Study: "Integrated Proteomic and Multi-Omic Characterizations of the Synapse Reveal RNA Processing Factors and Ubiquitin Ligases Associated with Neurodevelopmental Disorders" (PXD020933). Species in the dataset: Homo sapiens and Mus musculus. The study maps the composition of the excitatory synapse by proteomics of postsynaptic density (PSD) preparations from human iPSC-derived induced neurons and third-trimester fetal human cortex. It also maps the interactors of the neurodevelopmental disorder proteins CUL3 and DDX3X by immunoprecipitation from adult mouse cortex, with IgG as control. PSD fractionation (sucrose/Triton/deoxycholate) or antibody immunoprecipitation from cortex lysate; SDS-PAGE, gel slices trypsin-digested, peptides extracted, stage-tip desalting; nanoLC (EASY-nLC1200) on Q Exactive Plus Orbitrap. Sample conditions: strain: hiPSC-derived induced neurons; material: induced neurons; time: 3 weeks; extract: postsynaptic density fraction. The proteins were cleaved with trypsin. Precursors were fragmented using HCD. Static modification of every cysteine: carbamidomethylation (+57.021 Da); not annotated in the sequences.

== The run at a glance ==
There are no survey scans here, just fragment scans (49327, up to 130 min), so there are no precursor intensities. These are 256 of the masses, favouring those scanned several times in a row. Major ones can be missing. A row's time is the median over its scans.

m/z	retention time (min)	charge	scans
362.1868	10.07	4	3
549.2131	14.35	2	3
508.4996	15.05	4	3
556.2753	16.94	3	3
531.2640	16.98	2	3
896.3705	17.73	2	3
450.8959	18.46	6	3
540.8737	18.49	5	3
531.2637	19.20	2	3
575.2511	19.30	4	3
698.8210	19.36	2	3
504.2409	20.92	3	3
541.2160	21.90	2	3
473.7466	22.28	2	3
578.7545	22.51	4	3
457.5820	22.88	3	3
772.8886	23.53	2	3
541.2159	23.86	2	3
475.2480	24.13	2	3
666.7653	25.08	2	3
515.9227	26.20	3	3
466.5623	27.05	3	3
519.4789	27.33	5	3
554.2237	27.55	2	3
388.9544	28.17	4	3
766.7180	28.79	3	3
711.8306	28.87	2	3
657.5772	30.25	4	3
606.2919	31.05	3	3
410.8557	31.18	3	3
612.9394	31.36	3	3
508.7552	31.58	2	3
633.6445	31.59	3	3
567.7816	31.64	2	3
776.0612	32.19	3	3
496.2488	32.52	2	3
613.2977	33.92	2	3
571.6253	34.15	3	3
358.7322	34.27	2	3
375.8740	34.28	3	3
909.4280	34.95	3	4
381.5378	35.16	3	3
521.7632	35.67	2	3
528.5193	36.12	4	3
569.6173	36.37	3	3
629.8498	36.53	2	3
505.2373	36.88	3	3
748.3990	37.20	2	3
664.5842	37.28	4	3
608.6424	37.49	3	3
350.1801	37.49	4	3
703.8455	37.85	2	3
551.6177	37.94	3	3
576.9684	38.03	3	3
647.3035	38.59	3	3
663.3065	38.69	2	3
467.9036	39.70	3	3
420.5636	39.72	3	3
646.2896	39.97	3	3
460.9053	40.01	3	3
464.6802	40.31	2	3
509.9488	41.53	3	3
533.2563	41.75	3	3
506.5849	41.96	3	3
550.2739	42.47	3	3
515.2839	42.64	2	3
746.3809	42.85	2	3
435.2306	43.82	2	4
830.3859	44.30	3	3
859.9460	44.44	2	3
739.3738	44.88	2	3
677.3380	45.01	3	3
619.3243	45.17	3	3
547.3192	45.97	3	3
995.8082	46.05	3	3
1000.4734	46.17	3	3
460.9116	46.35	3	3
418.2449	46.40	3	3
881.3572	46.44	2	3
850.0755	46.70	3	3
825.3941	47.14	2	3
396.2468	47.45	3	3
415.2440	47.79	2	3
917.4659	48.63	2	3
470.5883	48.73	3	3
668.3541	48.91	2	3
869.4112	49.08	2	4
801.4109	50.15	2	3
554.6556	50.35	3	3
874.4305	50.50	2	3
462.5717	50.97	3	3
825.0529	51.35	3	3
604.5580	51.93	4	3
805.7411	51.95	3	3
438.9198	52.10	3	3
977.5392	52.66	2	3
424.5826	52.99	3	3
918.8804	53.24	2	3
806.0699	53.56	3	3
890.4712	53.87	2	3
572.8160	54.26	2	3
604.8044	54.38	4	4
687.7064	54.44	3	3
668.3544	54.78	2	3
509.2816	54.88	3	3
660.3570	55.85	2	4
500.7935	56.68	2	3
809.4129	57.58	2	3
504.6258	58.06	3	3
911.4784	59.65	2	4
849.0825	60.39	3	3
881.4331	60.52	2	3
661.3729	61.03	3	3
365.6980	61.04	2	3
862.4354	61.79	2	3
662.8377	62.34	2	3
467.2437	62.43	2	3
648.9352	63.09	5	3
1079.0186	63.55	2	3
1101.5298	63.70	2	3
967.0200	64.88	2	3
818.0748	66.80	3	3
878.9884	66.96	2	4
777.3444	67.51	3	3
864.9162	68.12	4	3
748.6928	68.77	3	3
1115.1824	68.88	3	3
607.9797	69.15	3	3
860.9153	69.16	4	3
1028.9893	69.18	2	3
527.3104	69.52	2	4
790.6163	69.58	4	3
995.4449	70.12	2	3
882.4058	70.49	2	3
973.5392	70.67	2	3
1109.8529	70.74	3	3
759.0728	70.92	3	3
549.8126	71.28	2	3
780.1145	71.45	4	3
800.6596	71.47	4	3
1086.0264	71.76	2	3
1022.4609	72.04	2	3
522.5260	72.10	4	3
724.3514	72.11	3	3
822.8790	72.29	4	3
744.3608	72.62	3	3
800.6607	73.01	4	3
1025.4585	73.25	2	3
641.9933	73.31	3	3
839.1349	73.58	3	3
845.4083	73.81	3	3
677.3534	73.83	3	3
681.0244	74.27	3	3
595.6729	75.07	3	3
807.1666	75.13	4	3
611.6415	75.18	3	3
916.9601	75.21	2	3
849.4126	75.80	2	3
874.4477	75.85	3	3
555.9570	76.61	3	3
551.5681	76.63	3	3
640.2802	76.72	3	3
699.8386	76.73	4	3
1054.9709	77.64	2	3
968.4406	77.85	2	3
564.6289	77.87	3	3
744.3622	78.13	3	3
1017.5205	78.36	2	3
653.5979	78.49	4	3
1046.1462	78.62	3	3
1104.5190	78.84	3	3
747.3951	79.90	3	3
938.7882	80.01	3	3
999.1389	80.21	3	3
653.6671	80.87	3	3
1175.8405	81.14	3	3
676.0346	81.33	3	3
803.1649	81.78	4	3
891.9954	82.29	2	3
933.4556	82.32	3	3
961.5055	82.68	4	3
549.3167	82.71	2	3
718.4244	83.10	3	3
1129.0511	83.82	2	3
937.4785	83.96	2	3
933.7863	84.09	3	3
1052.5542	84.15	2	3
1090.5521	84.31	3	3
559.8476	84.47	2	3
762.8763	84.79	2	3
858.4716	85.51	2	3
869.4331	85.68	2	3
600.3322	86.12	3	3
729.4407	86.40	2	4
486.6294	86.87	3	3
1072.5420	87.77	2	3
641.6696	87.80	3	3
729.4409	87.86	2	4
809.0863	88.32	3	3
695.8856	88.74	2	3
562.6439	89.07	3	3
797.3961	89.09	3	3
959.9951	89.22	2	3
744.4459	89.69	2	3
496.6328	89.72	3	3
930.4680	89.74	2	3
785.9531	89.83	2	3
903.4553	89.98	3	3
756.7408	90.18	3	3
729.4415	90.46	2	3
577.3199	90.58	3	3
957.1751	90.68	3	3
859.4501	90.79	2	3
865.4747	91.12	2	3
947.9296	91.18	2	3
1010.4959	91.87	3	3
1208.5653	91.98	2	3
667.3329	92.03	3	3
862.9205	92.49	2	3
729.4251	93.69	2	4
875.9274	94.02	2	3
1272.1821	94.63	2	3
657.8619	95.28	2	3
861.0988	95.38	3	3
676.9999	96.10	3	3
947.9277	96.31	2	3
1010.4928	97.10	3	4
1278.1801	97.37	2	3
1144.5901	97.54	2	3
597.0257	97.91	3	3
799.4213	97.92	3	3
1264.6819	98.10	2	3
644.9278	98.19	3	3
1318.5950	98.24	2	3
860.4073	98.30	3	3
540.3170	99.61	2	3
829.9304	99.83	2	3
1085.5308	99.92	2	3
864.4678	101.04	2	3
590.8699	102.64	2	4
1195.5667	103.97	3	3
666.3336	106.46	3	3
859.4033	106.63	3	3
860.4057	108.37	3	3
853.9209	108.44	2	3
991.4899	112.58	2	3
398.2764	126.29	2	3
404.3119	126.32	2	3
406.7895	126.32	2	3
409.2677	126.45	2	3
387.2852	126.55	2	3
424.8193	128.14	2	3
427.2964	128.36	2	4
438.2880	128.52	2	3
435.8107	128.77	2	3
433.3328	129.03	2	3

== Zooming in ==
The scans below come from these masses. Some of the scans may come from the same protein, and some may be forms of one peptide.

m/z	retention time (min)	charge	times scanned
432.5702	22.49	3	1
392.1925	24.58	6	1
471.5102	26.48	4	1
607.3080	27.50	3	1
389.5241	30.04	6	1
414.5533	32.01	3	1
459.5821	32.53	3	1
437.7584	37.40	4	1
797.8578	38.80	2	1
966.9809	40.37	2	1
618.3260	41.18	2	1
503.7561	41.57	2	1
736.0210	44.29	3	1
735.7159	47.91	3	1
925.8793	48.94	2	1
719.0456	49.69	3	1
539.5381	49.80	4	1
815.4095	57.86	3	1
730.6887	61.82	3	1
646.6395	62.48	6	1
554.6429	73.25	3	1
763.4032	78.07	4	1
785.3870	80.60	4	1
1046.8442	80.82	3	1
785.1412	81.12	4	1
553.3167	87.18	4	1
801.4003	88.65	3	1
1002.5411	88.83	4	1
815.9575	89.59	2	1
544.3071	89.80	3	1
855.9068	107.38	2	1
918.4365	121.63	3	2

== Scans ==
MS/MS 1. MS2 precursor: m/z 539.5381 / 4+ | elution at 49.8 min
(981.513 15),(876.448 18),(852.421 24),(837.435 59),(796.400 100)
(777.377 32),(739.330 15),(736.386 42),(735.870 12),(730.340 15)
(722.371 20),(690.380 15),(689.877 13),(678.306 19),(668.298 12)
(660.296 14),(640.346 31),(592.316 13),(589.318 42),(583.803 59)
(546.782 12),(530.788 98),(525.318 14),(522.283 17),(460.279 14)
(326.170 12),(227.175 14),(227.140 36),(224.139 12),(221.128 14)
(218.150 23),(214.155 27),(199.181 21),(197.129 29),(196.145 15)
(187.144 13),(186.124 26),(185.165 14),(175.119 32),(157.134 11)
Fragment ions: 175.119 is y1 +R | 796.400 is y6 | 981.513 is y8 +GK | 583.803 is y10^2 +GQ | 640.346 is y11^2 +I | 689.877 is y12^2 +V | 678.306 is b6 | 777.377 is b7 +V | 876.448 is b8 +V | 546.782 is y9-NH3^2 | 660.296 is b6-H2O | 690.380 is y12^2 M+1
Proposed sequence: FKGDETVVIGQGKPYVFDR (fairly high, 90%)
Source protein: Kinesin heavy chain isoform 5C (KIF5C, O60282)
Probable co-eluting peptide: QLTFEEIAK (2+), giving 218.150 is y2 | 460.279 is y4 | 589.318 is y5 | 736.386 is y6 | 837.435 is y7

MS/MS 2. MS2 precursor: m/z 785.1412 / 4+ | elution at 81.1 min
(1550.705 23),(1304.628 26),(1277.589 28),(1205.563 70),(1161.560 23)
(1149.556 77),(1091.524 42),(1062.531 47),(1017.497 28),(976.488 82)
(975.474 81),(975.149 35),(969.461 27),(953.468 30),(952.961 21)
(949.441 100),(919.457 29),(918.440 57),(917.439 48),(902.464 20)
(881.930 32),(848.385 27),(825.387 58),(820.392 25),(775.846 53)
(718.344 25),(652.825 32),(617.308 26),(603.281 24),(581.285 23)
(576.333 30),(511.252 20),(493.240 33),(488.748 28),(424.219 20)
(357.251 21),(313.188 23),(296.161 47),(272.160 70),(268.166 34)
Fragment ions: 576.333 is y4 | 820.392 is y6 +ED | 919.457 is y7 +V | 976.488 is y8 +G | 488.748 is y8^2 | 1091.524 is y9 +D | 1205.563 is y10 +N | 603.281 is y10^2 | 718.344 is y12^2 +MV | 1550.705 is y13 +D | 775.846 is y13^2 | 825.387 is y14^2 +V | 881.930 is y15^2 +L | 952.961 is y17^2 +AA | 1017.497 is y18^2 +E | 918.440 is y24^3 | 975.149 is y26^3 +GL | 272.160 is b3 +TLG | 617.308 is b11^2 | 1304.628 is b12 +A | 652.825 is b12^2 | 917.439 is b17^2 | 953.468 is y17^2 M+1
Proposed sequence: TLGLYGKDQQEAALVDMVNDGVEDLRCK (high, 99%)
Source protein: Glutathione S-transferase P (GSTP1, P09211)

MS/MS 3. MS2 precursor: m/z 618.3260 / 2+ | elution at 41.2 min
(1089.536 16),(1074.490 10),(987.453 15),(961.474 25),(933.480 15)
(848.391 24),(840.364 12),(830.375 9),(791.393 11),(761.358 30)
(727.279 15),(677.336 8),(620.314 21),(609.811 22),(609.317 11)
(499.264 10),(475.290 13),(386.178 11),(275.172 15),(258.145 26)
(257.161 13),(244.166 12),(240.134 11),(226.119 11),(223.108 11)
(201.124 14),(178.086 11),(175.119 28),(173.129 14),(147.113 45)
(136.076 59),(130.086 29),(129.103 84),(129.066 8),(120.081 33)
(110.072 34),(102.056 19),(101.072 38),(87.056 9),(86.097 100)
Fragment ions: 147.113 is y1 +K | 275.172 is y2 +Q | 475.290 is y4 +SL | 386.178 is b3 +RND | 499.264 is b4 +I | 761.358 is b6 +FD | 848.391 is b7 +S | 961.474 is b8 +L | 1089.536 is b9 +Q | 129.103 is y1-H2O | 130.086 is y1-NH3 | 257.161 is y2-H2O | 258.145 is y2-NH3 | 830.375 is b7-H2O | 933.480 is a8 | 609.317 is prec-H2O^2 | 609.811 is prec-NH3^2 | 173.129 is internal SL-CO | 201.124 is internal SL | 86.097 is Imm-L/I | 87.056 is Imm-N | 101.072 is Imm-Q | 120.081 is Imm-F
Proposed sequence: RNDIFDSLQK (high, 99%)
Source protein: Exopolyphosphatase PRUNE1 (PRUNE1, Q86TP1)

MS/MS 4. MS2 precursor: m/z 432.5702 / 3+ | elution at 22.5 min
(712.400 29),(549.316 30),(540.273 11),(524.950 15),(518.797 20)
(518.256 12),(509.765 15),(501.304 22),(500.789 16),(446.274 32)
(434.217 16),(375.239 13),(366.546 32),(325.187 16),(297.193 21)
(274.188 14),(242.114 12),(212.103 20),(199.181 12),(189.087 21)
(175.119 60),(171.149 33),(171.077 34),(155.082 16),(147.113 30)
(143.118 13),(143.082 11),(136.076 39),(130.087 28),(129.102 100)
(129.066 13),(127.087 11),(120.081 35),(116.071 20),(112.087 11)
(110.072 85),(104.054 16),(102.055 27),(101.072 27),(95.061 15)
Fragment ions: 147.113 is y1 +K | 501.304 is y4 +PEK | 712.400 is y6 +PN | 518.797 is y10^2 | 189.087 is b2 +ST | 129.102 is y1-H2O | 130.087 is y1-NH3 | 171.077 is b2-H2O | 242.114 is b3-H2O | 102.055 is Imm-E
Proposed sequence: STAPGGIPNPEKK (fairly high, 90%)
Source protein: Brain and acute leukemia cytoplasmic protein (BAALC, Q8WXS3)

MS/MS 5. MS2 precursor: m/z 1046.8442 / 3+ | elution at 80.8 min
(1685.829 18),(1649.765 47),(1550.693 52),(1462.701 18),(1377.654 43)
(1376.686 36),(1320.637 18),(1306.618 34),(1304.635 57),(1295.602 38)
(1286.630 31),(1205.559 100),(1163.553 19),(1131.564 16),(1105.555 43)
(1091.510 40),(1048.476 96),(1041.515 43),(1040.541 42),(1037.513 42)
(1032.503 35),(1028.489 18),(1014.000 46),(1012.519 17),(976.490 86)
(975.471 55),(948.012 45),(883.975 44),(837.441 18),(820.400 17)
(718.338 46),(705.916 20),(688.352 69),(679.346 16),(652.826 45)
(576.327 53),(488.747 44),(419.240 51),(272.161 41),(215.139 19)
Relative to scan 2, the neutral mass is about 0.98 Da heavier. Shared peaks include that scan's b3, y4, y6, y8^2, y9, y10, y12^2 and y13. Moved by the same mass, divided by the ion's charge: that scan's y26^3 to 975.471.
Fragment ions: 576.327 is y4 | 820.400 is y6 +ED | 488.747 is y8^2 +GV | 1091.510 is y9 +D | 1205.559 is y10 +N | 1304.635 is y11 +V | 652.826 is y11^2 | 718.338 is y12^2 +M | 1550.693 is y13 +D | 1649.765 is y14 +V | 1377.654 is y24^2 | 1462.701 is y26^2 +GL | 975.471 is y26^3 | 215.139 is b2 +TL | 272.161 is b3 +G | 1105.555 is b10 | 1376.686 is b13 +EAA | 1286.630 is y11-H2O | 1685.829 is b16-H2O
Proposed sequence: TLGLYGKDQQ[+0.9840]EAALVDMVNDGVEDLRCK (low, 60%); alternatively TLGLYGKDQ[+0.9840]QEAALVDMVNDGVEDLRCK (very low, 30%)
Source protein: Glutathione S-transferase P (GSTP1, P09211)

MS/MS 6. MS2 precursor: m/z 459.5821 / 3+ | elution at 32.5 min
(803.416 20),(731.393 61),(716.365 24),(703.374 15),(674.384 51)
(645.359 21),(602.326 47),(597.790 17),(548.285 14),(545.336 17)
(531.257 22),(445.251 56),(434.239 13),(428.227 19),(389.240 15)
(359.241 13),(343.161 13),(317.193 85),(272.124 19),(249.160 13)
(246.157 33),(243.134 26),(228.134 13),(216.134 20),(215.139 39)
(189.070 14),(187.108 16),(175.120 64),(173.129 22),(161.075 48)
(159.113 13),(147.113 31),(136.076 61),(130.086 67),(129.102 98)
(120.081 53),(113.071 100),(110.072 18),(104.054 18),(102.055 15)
Fragment ions: 147.113 is y1 +K | 674.384 is y6 | 216.134 is b2 +KS | 602.326 is b5 +EKE | 703.374 is b6 +T | 130.086 is y1-NH3 | 228.134 is b4-H2O^2 | 317.193 is a3 | 102.055 is Imm-E
Proposed sequence: KSEKETAIDVEK (fairly high, 90%)
Source protein: Triadin (TRDN, Q13061)

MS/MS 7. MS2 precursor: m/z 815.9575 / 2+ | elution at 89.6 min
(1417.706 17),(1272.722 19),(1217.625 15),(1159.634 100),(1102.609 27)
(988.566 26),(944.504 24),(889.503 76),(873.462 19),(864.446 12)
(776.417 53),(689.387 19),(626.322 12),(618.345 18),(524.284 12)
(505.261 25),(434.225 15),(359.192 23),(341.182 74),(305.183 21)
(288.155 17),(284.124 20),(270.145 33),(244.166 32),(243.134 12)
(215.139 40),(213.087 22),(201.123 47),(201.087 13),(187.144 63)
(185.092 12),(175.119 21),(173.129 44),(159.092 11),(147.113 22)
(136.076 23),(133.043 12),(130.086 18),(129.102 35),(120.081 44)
Fragment ions: 147.113 is y1 +K | 305.183 is y3 +GT | 434.225 is y4 +E | 505.261 is y5 +A | 618.345 is y6 +L | 689.387 is y7 +A | 776.417 is y8 +S | 889.503 is y9 +I | 988.566 is y10 +V | 1102.609 is y11 +N | 1159.634 is y12 +G | 1272.722 is y13 +L | 201.123 is b2 +SL | 288.155 is b3 +S | 359.192 is b4 +A | 129.102 is y1-H2O | 130.086 is y1-NH3 | 270.145 is b3-H2O | 341.182 is b4-H2O | 173.129 is a2 | 201.087 is internal AE
Proposed sequence: SLSALGNVISALAEGTK (high, 99%)
Source protein: Kinesin heavy chain isoform 5C (KIF5C, O60282) (or a close relative)

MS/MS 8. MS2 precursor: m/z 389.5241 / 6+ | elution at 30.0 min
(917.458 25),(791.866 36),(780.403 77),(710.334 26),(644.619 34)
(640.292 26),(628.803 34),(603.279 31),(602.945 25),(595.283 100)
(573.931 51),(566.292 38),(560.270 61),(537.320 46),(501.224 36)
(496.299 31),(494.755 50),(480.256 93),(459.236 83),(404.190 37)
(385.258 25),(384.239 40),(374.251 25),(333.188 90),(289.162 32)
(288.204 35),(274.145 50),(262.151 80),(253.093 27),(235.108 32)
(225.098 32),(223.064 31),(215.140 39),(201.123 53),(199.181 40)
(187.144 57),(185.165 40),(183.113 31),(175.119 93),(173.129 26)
Fragment ions: 175.119 is y1 +R | 262.151 is y2 +S | 333.188 is y3 +A | 480.256 is y4 +F | 595.283 is y5 +D | 780.403 is y7 +GK | 917.458 is y8 +H | 459.236 is y8^2 | 494.755 is y9^2 +A | 560.270 is y10^2 +M | 628.803 is y11^2 +H | 710.334 is y12^2 +Y | 791.866 is y13^2 +Y | 573.931 is y14^3 +H | 602.945 is y15^3 +S | 225.098 is internal SH | 603.279 is y15^3 M+1
Proposed sequence: ALLNNSHYYHMAHGKDFASR (high, 99%)
Source protein: Dihydrolipoyl dehydrogenase, mitochondrial (DLD, P09622)

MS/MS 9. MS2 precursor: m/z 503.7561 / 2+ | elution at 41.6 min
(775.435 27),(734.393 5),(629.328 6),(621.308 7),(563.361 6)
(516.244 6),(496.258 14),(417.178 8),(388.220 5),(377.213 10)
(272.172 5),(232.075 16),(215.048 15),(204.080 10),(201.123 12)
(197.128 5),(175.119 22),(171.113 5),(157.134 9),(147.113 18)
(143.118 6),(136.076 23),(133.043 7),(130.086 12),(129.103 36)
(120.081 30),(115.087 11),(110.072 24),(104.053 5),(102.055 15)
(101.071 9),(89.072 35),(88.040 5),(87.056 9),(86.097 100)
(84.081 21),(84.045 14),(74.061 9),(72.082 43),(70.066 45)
Fragment ions: 147.113 is y1 +K | 563.361 is y5 | 775.435 is y7 +PD | 388.220 is y7^2 | 232.075 is b2 +AC | 129.103 is y1-H2O | 130.086 is y1-NH3 | 204.080 is a2 | 417.178 is internal PDGF | 516.244 is internal PDGFV | 629.328 is internal PDGFVL | 70.066 is Imm-P | 72.082 is Imm-V | 84.081 is Imm-K-NH3 | 86.097 is Imm-L/I | 88.040 is Imm-D | 120.081 is Imm-F | 133.043 is Imm-C(cam)
Proposed sequence: ACPDGFVLK (fairly high, 90%)
Source protein: Neuronal vesicle trafficking-associated protein 1 (NSG1, P42857)

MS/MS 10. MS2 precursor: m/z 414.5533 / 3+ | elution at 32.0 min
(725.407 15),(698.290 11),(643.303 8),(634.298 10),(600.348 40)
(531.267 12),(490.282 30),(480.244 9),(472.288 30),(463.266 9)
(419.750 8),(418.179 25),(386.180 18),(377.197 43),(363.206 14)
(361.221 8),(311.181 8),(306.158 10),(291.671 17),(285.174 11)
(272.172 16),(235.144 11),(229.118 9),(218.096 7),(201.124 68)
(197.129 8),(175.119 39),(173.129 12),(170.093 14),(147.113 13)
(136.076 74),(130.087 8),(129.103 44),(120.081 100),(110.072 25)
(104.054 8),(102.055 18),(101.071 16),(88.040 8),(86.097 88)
Fragment ions: 175.119 is y1 +R | 361.221 is y3 +VS | 725.407 is y7 | 363.206 is y7^2 | 419.750 is y8^2 +L | 463.266 is y9^2 +S | 218.096 is a2 | 86.097 is Imm-L/I | 104.054 is Imm-M | 110.072 is Imm-H
Proposed sequence: NMASLGGHIVSR (fairly high, 90%)
Source protein: Aldehyde oxidase 1 (Aox1, O54754, Mus musculus)

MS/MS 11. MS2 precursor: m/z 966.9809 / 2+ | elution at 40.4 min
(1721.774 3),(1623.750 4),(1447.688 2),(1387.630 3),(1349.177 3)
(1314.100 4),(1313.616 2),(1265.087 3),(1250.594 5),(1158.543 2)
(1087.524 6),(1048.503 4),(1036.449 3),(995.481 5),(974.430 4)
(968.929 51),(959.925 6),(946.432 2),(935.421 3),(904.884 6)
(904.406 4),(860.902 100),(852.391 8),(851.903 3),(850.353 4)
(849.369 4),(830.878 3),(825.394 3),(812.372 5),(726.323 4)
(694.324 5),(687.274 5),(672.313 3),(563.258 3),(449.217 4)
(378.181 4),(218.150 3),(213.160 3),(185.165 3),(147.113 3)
Fragment ions: 147.113 is y1 +K | 218.150 is y2 +A | 378.181 is y3 +C | 449.217 is y4 +A | 563.258 is y5 +N | 726.323 is y6 +Y | 825.394 is y7 +V | 1623.750 is y14 | 812.372 is y14^2 | 860.902 is y15^2 +P | 213.160 is b2 +VL | 851.903 is y15-H2O^2 | 852.391 is y15-NH3^2 | 185.165 is a2
Proposed sequence: VLPPNTTQEQVYNACAK (high, 99%)
Source protein: Kinesin heavy chain isoform 5C (KIF5C, O60282)

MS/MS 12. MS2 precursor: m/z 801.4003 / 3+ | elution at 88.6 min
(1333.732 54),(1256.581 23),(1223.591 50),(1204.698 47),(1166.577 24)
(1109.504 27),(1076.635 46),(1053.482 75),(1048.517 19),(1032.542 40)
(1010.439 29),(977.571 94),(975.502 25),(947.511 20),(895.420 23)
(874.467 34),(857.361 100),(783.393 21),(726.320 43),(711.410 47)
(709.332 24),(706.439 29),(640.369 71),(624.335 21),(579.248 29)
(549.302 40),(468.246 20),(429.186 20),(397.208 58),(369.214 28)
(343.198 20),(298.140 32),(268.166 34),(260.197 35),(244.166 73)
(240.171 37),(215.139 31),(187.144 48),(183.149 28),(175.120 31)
Fragment ions: 244.166 is y2 +PK | 640.369 is y6 | 711.410 is y7 +A | 874.467 is y8 +Y | 975.502 is y9 +T | 1032.542 is y10 +G | 579.248 is b5 | 726.320 is b6 +F | 857.361 is b7 +M | 429.186 is b7^2 | 1053.482 is b9 +PV | 1166.577 is b10 +L | 1223.591 is b11 +G | 298.140 is internal PAE | 397.208 is internal PAEV
Proposed sequence: [+42.0106]-LNDGHFMPVLGFGTYAPAEVPK (medium, 75%)
Source protein: Aldo-keto reductase family 1 member C1 (AKR1C1, Q04828) (or a close relative), if the peptide is right

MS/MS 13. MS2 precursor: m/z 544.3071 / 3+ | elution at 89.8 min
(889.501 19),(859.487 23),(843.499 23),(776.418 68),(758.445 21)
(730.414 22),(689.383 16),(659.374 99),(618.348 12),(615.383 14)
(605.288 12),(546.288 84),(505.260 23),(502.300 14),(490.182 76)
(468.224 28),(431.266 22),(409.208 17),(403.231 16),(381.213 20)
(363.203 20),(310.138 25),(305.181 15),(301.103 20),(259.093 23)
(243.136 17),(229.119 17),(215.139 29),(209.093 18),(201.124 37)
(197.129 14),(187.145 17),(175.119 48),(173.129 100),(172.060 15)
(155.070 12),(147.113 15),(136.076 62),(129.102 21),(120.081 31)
The same neutral mass as scan 7, at another charge and at about the same time. Recurring here: scan 7's b2, y1, y3, y5, y6, y7, y8 and y9.
Fragment ions: 147.113 is y1 +K | 305.181 is y3 +GT | 505.260 is y5 +AE | 618.348 is y6 +L | 689.383 is y7 +A | 776.418 is y8 +S | 889.501 is y9 +I | 201.124 is b2 +SL | 129.102 is y1-H2O | 173.129 is a2
Proposed sequence: SLSALGNVISALAEGTK (high, 99%)
Source protein: Kinesin heavy chain isoform 5C (KIF5C, O60282) (or a close relative)
Probable co-eluting peptide: EIIDLVLDR (2+), giving 175.119 is y1 | 243.136 is b2 | 403.231 is y3 | 502.300 is y4 | 615.383 is y5 | 730.414 is y6 | 843.499 is y7

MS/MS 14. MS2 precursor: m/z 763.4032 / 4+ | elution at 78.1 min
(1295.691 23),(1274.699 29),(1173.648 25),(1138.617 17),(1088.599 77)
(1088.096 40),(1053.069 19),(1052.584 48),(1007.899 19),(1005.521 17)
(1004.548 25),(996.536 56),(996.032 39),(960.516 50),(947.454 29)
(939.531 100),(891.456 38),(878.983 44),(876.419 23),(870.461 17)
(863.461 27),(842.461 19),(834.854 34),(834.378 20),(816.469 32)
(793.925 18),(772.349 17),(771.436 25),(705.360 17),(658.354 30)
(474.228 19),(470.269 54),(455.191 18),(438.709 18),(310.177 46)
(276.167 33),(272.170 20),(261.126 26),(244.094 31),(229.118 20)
Fragment ions: 272.170 is y2 +PR | 658.354 is y5 +EEK | 771.436 is y6 +L | 842.461 is y7 +A | 939.531 is y8 +P | 470.269 is y8^2 | 1295.691 is y11 +QDL | 793.925 is y13^2 +YK | 878.983 is y15^2 +GI | 960.516 is y16^2 +Y | 996.032 is y17^2 +A | 1052.584 is y18^2 +L | 1088.096 is y19^2 +A | 261.126 is b2 +LM[+15.9949] | 876.419 is b8 | 947.454 is b9 +A | 870.461 is y15-NH3^2 | 996.536 is b10-CH4SO | 229.118 is internal DL | 244.094 is internal NE | 1088.599 is y19^2 M+1
Proposed sequence: LM[+15.9949]NETTAVALAYGIYKQDLPALEEKPR (high, 99%)
Source protein: Heat shock 70 kDa protein 4 (HSPA4, P34932)

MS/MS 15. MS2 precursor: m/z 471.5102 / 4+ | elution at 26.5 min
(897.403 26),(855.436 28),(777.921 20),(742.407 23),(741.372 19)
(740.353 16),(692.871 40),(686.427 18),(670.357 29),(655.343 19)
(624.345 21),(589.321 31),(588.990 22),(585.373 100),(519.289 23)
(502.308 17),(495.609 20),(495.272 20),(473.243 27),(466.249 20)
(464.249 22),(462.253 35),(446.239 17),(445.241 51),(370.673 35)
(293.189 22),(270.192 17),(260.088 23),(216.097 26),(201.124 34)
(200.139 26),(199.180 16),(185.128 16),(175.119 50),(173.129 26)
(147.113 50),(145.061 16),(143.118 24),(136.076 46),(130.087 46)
Fragment ions: 147.113 is y1 +K | 502.308 is y8^2 | 624.345 is y10^2 +ED | 692.871 is y11^2 +H | 462.253 is y11^3 | 742.407 is y12^2 +V | 495.272 is y12^3 | 777.921 is y13^2 +A | 216.097 is b2 +TN | 130.087 is y1-NH3 | 136.076 is Imm-Y | 495.609 is y12^3 M+1
Proposed sequence: TNLAVHEDKNRVPYVK (fairly high, 90%)
Source protein: Kinesin heavy chain isoform 5C (KIF5C, O60282)

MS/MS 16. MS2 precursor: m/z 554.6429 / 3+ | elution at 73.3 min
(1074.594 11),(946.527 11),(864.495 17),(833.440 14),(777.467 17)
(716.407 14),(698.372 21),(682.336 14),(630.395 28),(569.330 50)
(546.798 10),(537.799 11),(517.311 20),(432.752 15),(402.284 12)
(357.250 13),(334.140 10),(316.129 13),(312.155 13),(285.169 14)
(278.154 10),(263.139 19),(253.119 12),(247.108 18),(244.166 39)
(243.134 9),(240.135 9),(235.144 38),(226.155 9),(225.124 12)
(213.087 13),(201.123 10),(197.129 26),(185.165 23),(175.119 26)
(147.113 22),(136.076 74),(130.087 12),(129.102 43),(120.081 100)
Fragment ions: 147.113 is y1 +K | 244.166 is y2 +P | 357.250 is y3 +L | 569.330 is y5 +PD | 285.169 is y5^2 | 263.139 is b2 +YV | 833.440 is b7 | 946.527 is b8 +L | 129.102 is y1-H2O | 130.087 is y1-NH3 | 226.155 is y2-H2O | 235.144 is a2 | 213.087 is internal PD | 225.124 is internal LE-H2O | 243.134 is internal LE | 120.081 is Imm-F | 136.076 is Imm-Y
Proposed sequence: YVEKLEALFPDLPK (high, 99%)
Source protein: Exopolyphosphatase PRUNE1 (PRUNE1, Q86TP1)

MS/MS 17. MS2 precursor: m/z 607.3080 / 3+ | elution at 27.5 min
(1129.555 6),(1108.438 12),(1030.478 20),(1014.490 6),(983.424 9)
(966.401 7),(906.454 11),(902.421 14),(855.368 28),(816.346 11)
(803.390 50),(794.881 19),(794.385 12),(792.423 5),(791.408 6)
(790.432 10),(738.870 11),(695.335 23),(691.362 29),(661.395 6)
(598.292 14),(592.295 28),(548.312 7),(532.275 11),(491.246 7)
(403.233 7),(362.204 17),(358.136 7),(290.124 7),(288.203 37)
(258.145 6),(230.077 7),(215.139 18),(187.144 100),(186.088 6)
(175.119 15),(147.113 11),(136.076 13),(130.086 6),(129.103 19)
Fragment ions: 147.113 is y1 +K | 362.204 is y3 +SQ | 491.246 is y4 +E | 592.295 is y5 +T | 691.362 is y6 +V | 790.432 is y7 +V | 738.870 is y13^2 | 803.390 is y14^2 +E | 215.139 is b2 +TI | 902.421 is b8 | 1030.478 is b9 +Q | 1129.555 is b10 +V | 129.103 is y1-H2O | 130.086 is y1-NH3 | 258.145 is y2-NH3 | 794.385 is y14-H2O^2 | 794.881 is y14-NH3^2 | 187.144 is a2
Proposed sequence: TIETRN[+0.9840]GEQVVTESQK (fairly high, 95%)
Source protein: Isoform 2 of Peripherin (PRPH, P41219-2)

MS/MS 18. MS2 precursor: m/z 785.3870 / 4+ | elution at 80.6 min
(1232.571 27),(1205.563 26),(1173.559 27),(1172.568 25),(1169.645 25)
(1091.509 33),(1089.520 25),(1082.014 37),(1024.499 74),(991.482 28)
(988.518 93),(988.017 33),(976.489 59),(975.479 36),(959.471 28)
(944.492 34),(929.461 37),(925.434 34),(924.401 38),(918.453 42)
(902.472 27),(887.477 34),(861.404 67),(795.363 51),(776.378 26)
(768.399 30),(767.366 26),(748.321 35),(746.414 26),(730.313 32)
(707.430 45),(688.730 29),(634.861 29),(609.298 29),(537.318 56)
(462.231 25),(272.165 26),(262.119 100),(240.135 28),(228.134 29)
Fragment ions: 976.489 is y8 | 1091.509 is y9 +D | 1205.563 is y10 +N | 272.165 is b3 +TLG | 959.471 is b9-NH3
Proposed sequence: TLGLYGKDQQEAALVDMVNDGVEDLRCK isolated at M+1 (very low, 30%); alternatively TLGLYGKDQQ[+0.9840]EAALVDMVNDGVEDLRCK (very low, 20%); alternatively TLGLYGKDQ[+0.9840]QEAALVDMVNDGVEDLRCK (very low, 5%)
Source protein: Glutathione S-transferase P (GSTP1, P09211), if the peptide is right

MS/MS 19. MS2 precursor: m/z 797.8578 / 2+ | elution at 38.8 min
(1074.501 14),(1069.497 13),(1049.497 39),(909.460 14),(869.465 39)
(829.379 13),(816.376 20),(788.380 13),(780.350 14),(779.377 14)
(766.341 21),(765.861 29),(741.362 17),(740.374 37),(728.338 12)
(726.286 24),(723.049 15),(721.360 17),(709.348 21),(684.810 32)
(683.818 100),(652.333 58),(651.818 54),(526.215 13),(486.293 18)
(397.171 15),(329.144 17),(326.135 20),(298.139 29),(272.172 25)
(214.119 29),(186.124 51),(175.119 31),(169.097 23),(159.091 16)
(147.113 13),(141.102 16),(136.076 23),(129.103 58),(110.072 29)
Fragment ions: 175.119 is y1 +R | 709.348 is y5 | 909.460 is y7 +SI | 1069.497 is y8 +C | 683.818 is y11^2 +PAE | 326.135 is b3 +[+42.0106]-ADP | 397.171 is b4 +A | 526.215 is b5 +E | 651.818 is y11-CH4SO^2 | 298.139 is a3 | 765.861 is prec-CH4SO^2
Proposed sequence: [+42.0106]-ADPAECSIKVM[+15.9949]CR (high, 99%)
Source protein: Kinesin heavy chain isoform 5C (KIF5C, O60282)

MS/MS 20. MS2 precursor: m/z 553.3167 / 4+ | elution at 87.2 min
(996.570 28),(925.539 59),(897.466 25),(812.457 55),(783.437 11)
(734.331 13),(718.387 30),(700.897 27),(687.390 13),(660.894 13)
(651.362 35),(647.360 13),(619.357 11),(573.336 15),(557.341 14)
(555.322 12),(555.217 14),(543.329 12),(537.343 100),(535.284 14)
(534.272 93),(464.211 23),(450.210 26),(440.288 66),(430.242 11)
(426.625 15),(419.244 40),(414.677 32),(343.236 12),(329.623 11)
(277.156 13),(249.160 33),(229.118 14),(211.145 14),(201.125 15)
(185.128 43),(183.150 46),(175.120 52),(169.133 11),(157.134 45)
Fragment ions: 343.236 is y3 +PVK | 440.288 is y4 +P | 537.343 is y5 +P | 660.894 is y12^2 | 651.362 is b12^2 | 700.897 is b13^2 +V
Proposed sequence: GLKTVFDEAIRAVLCPPPVK (fairly high, 90%)
Source protein: Ras-related C3 botulinum toxin substrate 1 (RAC1, P63000) (or a close relative)

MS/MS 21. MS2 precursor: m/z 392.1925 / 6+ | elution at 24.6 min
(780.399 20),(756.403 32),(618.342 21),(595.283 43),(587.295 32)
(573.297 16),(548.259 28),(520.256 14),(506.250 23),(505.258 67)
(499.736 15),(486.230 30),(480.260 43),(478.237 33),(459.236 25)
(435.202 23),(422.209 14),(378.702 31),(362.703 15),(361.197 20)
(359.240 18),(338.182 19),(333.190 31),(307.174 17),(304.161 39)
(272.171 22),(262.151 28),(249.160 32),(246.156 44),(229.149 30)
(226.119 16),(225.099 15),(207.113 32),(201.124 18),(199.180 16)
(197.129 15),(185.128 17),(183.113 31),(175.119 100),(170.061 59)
Relative to scan 8, the neutral mass is about 16.01 Da heavier. Recurring here: that scan's y1, y2, y3, y4, y5, y7 and y8^2.
Fragment ions: 175.119 is y1 +R | 262.151 is y2 +S | 333.190 is y3 +A | 480.260 is y4 +F | 595.283 is y5 +D | 780.399 is y7 +GK | 459.236 is y8^2 +H | 185.128 is b2 +AL | 486.230 is y9-NH3^2
Proposed sequence: ALLNNSHYYHM[+15.9949]AHGKDFASR (fairly high, 90%)
Source protein: Dihydrolipoyl dehydrogenase, mitochondrial (DLD, P09622)

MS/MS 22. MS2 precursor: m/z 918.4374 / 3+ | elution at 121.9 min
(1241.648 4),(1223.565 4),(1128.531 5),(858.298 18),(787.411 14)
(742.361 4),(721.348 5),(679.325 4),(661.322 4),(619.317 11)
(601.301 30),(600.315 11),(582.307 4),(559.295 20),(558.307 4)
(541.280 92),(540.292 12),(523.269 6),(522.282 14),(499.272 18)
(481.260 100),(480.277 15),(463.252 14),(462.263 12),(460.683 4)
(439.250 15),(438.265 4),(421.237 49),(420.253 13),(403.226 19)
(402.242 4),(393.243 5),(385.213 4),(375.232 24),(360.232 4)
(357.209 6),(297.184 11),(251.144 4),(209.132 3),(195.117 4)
Fragment ions: none made
Proposed sequence: no peptide assigned

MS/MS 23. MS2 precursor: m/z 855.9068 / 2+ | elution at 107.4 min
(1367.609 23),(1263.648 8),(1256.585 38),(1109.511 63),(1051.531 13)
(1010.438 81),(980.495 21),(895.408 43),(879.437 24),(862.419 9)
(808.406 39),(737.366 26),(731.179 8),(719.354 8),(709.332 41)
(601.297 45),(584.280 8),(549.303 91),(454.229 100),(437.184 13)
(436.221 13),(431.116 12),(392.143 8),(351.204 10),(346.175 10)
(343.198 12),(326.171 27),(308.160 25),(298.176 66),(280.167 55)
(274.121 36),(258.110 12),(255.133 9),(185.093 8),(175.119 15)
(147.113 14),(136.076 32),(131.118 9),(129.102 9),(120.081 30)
Fragment ions: 147.113 is y1 +K | 351.204 is y3 +GF | 549.303 is y5 +PT | 709.332 is y6 +C | 895.408 is y7 +W | 1010.438 is y8 +D | 1109.511 is y9 +V | 1256.585 is y10 +F | 129.102 is y1-H2O | 1367.609 is y11-NH3 | 120.081 is Imm-F
Proposed sequence: HSVQFVDWCPTGFK isolated at M+3 (high, 99%)
Source protein: Tubulin alpha chain-like 3 (TUBAL3, A6NHL2)

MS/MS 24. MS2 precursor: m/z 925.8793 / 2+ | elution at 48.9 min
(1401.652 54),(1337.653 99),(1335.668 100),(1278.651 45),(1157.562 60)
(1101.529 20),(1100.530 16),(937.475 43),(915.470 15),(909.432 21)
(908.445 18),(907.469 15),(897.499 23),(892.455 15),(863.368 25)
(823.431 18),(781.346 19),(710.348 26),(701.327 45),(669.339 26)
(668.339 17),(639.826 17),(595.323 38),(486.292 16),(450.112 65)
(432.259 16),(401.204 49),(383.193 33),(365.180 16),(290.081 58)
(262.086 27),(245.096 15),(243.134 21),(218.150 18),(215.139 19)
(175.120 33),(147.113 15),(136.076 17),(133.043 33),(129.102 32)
Fragment ions: 175.120 is y1 +R | 432.259 is y4 +TGV | 595.323 is y5 +Y | 710.348 is y6 +D | 823.431 is y7 +L | 937.475 is y8 +N | 1100.530 is y9 +Y | 1157.562 is y10 +G | 1401.652 is y12 +PM[+15.9949] | 701.327 is y12^2 | 781.346 is y13^2 +C | 290.081 is b2 +CE | 450.112 is b3 +C | 1337.653 is y12-CH4SO | 133.043 is a1 | 262.086 is a2 | 245.096 is internal PM[+15.9949] | 136.076 is Imm-Y | 1101.529 is y9 M+1
Proposed sequence: CECPM[+15.9949]GYNLDYTGVR (high, 99%)
Source protein: Fibrillin-2 (FBN2, P35556)

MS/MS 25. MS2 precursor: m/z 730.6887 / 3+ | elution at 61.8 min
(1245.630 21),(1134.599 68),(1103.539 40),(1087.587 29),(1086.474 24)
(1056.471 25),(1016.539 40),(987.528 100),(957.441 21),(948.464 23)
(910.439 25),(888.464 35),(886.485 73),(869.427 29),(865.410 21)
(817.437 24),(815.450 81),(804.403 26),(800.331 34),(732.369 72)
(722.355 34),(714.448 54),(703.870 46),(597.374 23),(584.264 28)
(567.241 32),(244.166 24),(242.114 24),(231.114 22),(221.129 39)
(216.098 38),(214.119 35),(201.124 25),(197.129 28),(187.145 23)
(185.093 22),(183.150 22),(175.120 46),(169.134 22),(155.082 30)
Fragment ions: 187.145 is y3^2 +LLK | 597.374 is y5 +SH | 815.450 is y7 +SM | 886.485 is y8 +A | 987.528 is y9 +T | 1134.599 is y10 +F | 155.082 is b2 +GP | 242.114 is b3 +S | 584.264 is b6 +ENV | 1056.471 is b10 | 1245.630 is y11-NH3 | 567.241 is b6-NH3 | 214.119 is a3 | 185.093 is internal PS | 216.098 is internal SQ
Proposed sequence: GPSENVSQEQFTASMSHLLK (high, 99%)
Source protein: MTOR-associated protein MEAK7 (MEAK7, Q6P9B6)

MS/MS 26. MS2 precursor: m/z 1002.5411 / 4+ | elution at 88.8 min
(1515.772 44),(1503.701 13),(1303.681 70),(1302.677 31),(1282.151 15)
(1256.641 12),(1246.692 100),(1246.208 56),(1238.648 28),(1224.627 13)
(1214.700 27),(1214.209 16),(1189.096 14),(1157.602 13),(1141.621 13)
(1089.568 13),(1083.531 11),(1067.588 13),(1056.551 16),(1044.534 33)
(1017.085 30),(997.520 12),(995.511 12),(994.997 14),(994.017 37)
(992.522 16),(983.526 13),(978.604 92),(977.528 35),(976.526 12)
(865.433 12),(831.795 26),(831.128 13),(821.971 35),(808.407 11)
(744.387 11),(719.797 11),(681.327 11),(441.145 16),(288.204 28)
Fragment ions: 978.604 is y9 | 1017.085 is y18^2 | 1067.588 is y19^2 +T | 1246.208 is y22^2 +PLM[+15.9949] | 831.128 is y22^3 | 1515.772 is b14 | 1256.641 is b23^2
Proposed sequence: GTKQPLLEDGFDTIPLM[+15.9949]TPLDVNQLQFPPPDKVVVK isolated at M+1 (low, 60%)
Source protein: Neuronal vesicle trafficking-associated protein 1 (NSG1, P42857), if the peptide is right

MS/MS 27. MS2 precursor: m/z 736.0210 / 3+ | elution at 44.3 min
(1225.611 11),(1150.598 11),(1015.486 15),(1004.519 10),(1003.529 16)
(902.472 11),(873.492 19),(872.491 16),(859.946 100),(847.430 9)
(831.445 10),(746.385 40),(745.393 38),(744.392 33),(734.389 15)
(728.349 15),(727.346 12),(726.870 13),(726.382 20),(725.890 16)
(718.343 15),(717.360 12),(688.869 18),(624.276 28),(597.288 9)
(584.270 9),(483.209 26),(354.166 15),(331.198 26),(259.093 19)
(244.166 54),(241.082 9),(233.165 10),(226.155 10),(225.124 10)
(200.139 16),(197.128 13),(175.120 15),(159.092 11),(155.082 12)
Compared with scan 25, this peptide measures about 16.00 Da heavier. The peaks in common include scan 25's b2 and b6. Shifted by that mass: that scan's y7 to 831.445, y9 to 1003.529, y10 to 1150.598.
Fragment ions: 831.445 is y7 | 1003.529 is y9 +TA | 1150.598 is y10 +F | 155.082 is b2 +GP | 584.270 is b6
Proposed sequence: GPSENVSQEQFTASM[+15.9949]SHLLK (fairly high, 90%)
Source protein: MTOR-associated protein MEAK7 (MEAK7, Q6P9B6)

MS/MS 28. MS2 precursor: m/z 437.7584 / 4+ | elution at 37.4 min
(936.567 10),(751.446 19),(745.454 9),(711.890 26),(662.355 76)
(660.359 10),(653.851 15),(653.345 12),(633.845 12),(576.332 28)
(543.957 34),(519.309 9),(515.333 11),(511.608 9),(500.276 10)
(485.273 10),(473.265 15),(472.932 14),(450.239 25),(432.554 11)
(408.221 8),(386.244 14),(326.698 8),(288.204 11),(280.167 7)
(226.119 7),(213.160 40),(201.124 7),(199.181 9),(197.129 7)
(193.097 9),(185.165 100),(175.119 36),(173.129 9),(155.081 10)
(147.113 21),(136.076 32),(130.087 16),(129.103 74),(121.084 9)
Fragment ions: 175.119 is y1 +R | 751.446 is y6 | 936.567 is y8 +GK | 519.309 is y9^2 +T | 576.332 is y11^2 +GG | 633.845 is y12^2 +D | 662.355 is y13^2 +G | 711.890 is y14^2 +V | 213.160 is b2 +LV | 653.345 is y13-H2O^2 | 185.165 is a2 | 653.851 is y13-H2O^2 M+1
Proposed sequence: LVLVGDGGTGKTTFVKR (high, 99%)
Source protein: GTP-binding nuclear protein Ran (RAN, P62826)

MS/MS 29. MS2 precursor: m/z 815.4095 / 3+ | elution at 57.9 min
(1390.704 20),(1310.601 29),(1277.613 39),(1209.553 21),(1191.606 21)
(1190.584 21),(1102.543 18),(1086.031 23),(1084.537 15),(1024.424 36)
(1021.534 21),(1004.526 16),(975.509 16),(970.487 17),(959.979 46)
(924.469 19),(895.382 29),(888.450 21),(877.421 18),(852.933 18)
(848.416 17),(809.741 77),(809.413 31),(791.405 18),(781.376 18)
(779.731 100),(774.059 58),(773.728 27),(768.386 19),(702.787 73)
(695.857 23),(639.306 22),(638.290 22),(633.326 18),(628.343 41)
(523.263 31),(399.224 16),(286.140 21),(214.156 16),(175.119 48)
Fragment ions: none made
Proposed sequence: none found

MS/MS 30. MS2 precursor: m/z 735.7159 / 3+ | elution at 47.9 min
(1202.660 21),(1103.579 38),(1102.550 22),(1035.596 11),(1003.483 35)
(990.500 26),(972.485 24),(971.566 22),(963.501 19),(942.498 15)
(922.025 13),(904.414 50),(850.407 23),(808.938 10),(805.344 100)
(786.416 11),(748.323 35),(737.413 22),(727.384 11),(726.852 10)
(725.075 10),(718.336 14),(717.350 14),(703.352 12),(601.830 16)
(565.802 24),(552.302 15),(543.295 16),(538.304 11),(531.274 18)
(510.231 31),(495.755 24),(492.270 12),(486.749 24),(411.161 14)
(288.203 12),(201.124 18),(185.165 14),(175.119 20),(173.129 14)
Fragment ions: 175.119 is y1 +R | 531.274 is y4 +PVC | 748.323 is y6 +GC | 805.344 is y7 +G | 904.414 is y8 +V | 1003.483 is y9 +V | 1102.550 is y10 +V | 201.124 is b2 +TV | 990.500 is b9 | 495.755 is b9^2 | 1103.579 is b10 +I | 552.302 is b10^2 | 1202.660 is b11 +V | 601.830 is b11^2 | 972.485 is b9-H2O | 486.749 is b9-H2O^2 | 543.295 is b10-H2O^2 | 173.129 is a2
Proposed sequence: TVTRYPANSIVVVGGCPVCR (fairly high, 90%)
Source protein: Membrane protein BRI3 (BRI3, O95415)

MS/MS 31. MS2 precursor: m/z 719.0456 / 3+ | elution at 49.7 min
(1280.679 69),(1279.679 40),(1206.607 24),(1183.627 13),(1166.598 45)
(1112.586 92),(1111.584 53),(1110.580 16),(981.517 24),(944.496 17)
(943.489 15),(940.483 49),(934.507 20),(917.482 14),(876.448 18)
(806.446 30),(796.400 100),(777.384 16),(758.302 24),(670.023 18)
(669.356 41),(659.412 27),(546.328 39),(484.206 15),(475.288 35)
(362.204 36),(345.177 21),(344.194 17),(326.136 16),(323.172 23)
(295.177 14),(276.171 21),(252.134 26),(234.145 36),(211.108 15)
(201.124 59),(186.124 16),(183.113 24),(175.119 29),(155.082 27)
The same neutral mass as scan 1, in a different charge state and at about the same time. The peaks in common include scan 1's b7, b8, y1, y6 and y8.
Fragment ions: 175.119 is y1 +R | 796.400 is y6 | 981.517 is y8 +GK | 1166.598 is y10 +GQ | 1279.679 is y11 +I | 940.483 is y17^2 | 670.023 is y18^3 +K | 276.171 is b2 +FK | 777.384 is b7 | 876.448 is b8 +V
Proposed sequence: FKGDETVVIGQGKPYVFDR (fairly high, 90%)
Source protein: Kinesin heavy chain isoform 5C (KIF5C, O60282)

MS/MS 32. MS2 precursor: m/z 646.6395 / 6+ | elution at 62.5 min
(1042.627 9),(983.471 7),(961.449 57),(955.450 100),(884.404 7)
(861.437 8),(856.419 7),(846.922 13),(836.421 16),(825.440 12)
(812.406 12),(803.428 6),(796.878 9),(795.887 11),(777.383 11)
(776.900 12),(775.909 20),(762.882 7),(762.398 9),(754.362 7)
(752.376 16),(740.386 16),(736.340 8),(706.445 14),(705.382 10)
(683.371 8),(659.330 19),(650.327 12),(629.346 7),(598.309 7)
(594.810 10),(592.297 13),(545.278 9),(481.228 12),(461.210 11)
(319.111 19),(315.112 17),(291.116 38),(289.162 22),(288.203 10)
Fragment ions: 289.162 is y2 +NR | 461.210 is y4 +GD | 736.340 is y6 +FQ | 961.449 is y8 +PQ | 481.228 is y8^2 | 545.278 is y9^2 +K | 594.810 is y10^2 +V | 659.330 is y11^2 +E | 752.376 is y12^2 +W | 795.887 is y13^2 +S | 315.112 is b3 +GPC | 983.471 is b18^2 | 650.327 is y11-H2O^2
Proposed sequence: GPCVAVLEDHDKHVFGGFASCSWEVKPQFQGDNR isolated at M+1 (fairly high, 90%)
Source protein: MTOR-associated protein MEAK7 (MEAK7, Q6P9B6)

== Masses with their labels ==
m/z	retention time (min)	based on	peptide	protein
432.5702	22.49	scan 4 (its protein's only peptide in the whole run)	STAPGGIPNPEKK	BAALC (rests on one peptide)
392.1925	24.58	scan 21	ALLNNSHYYHM[+15.9949]AHGKDFASR	DLD
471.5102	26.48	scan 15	TNLAVHEDKNRVPYVK	KIF5C
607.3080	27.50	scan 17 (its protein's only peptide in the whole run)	TIETRN[+0.9840]GEQVVTESQK	PRPH (rests on one peptide)
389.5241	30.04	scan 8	ALLNNSHYYHMAHGKDFASR	DLD
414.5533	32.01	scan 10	NMASLGGHIVSR	Aox1
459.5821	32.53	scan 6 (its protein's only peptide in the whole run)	KSEKETAIDVEK	TRDN (rests on one peptide)
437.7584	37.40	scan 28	LVLVGDGGTGKTTFVKR	RAN
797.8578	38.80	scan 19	[+42.0106]-ADPAECSIKVM[+15.9949]CR	KIF5C
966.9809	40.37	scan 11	VLPPNTTQEQVYNACAK	KIF5C
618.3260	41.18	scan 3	RNDIFDSLQK	PRUNE1
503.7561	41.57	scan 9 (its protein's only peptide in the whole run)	ACPDGFVLK	NSG1 (rests on one peptide)
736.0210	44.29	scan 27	GPSENVSQEQFTASM[+15.9949]SHLLK	MEAK7
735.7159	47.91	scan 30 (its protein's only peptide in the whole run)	TVTRYPANSIVVVGGCPVCR	BRI3 (rests on one peptide)
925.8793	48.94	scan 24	CECPM[+15.9949]GYNLDYTGVR	FBN2
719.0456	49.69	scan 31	FKGDETVVIGQGKPYVFDR	KIF5C
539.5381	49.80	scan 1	FKGDETVVIGQGKPYVFDR	KIF5C
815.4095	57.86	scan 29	not assigned	-
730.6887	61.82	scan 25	GPSENVSQEQFTASMSHLLK	MEAK7
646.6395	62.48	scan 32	GPCVAVLEDHDKHVFGGFASCSWEVKPQFQGDNR isolated at M+1	MEAK7
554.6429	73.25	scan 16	YVEKLEALFPDLPK	PRUNE1
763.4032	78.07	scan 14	LM[+15.9949]NETTAVALAYGIYKQDLPALEEKPR	HSPA4
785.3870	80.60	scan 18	TLGLYGKDQQEAALVDMVNDGVEDLRCK isolated at M+1 (only a guess)	GSTP1, if the peptide is right
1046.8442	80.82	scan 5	TLGLYGKDQQ[+0.9840]EAALVDMVNDGVEDLRCK (site uncertain)	GSTP1
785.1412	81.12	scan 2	TLGLYGKDQQEAALVDMVNDGVEDLRCK	GSTP1
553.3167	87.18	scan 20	GLKTVFDEAIRAVLCPPPVK	RAC1 (or a close relative)
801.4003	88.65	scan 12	[+42.0106]-LNDGHFMPVLGFGTYAPAEVPK (uncertain)	AKR1C1 (or a close relative), if the peptide is right
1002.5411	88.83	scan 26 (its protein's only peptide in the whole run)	GTKQPLLEDGFDTIPLM[+15.9949]TPLDVNQLQFPPPDKVVVK isolated at M+1 (uncertain)	NSG1, if the peptide is right (rests on one peptide)
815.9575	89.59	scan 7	SLSALGNVISALAEGTK	KIF5C (or a close relative)
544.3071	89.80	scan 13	SLSALGNVISALAEGTK	KIF5C (or a close relative)
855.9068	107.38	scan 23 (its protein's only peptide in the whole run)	HSVQFVDWCPTGFK isolated at M+3	TUBAL3 (rests on one peptide)
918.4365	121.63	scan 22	not assigned	-

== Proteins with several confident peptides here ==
- Scans 1, 7, 11, 13, 15, 19 and 31: 5 peptides of Kinesin heavy chain isoform 5C (KIF5C, O60282). These scans cover residues 2-14, 33-68, 152-167 and 258-274 of its 957 residues. 1 of the peptides could also come from a close relative.
- Scans 3 and 16: 2 peptides of Exopolyphosphatase PRUNE1 (PRUNE1, Q86TP1). These scans cover residues 197-220 of its 453 residues.
- Scans 25, 27 and 32: 2 peptides of MTOR-associated protein MEAK7 (MEAK7, Q6P9B6). These scans cover residues 81-100 and 290-323 of its 456 residues.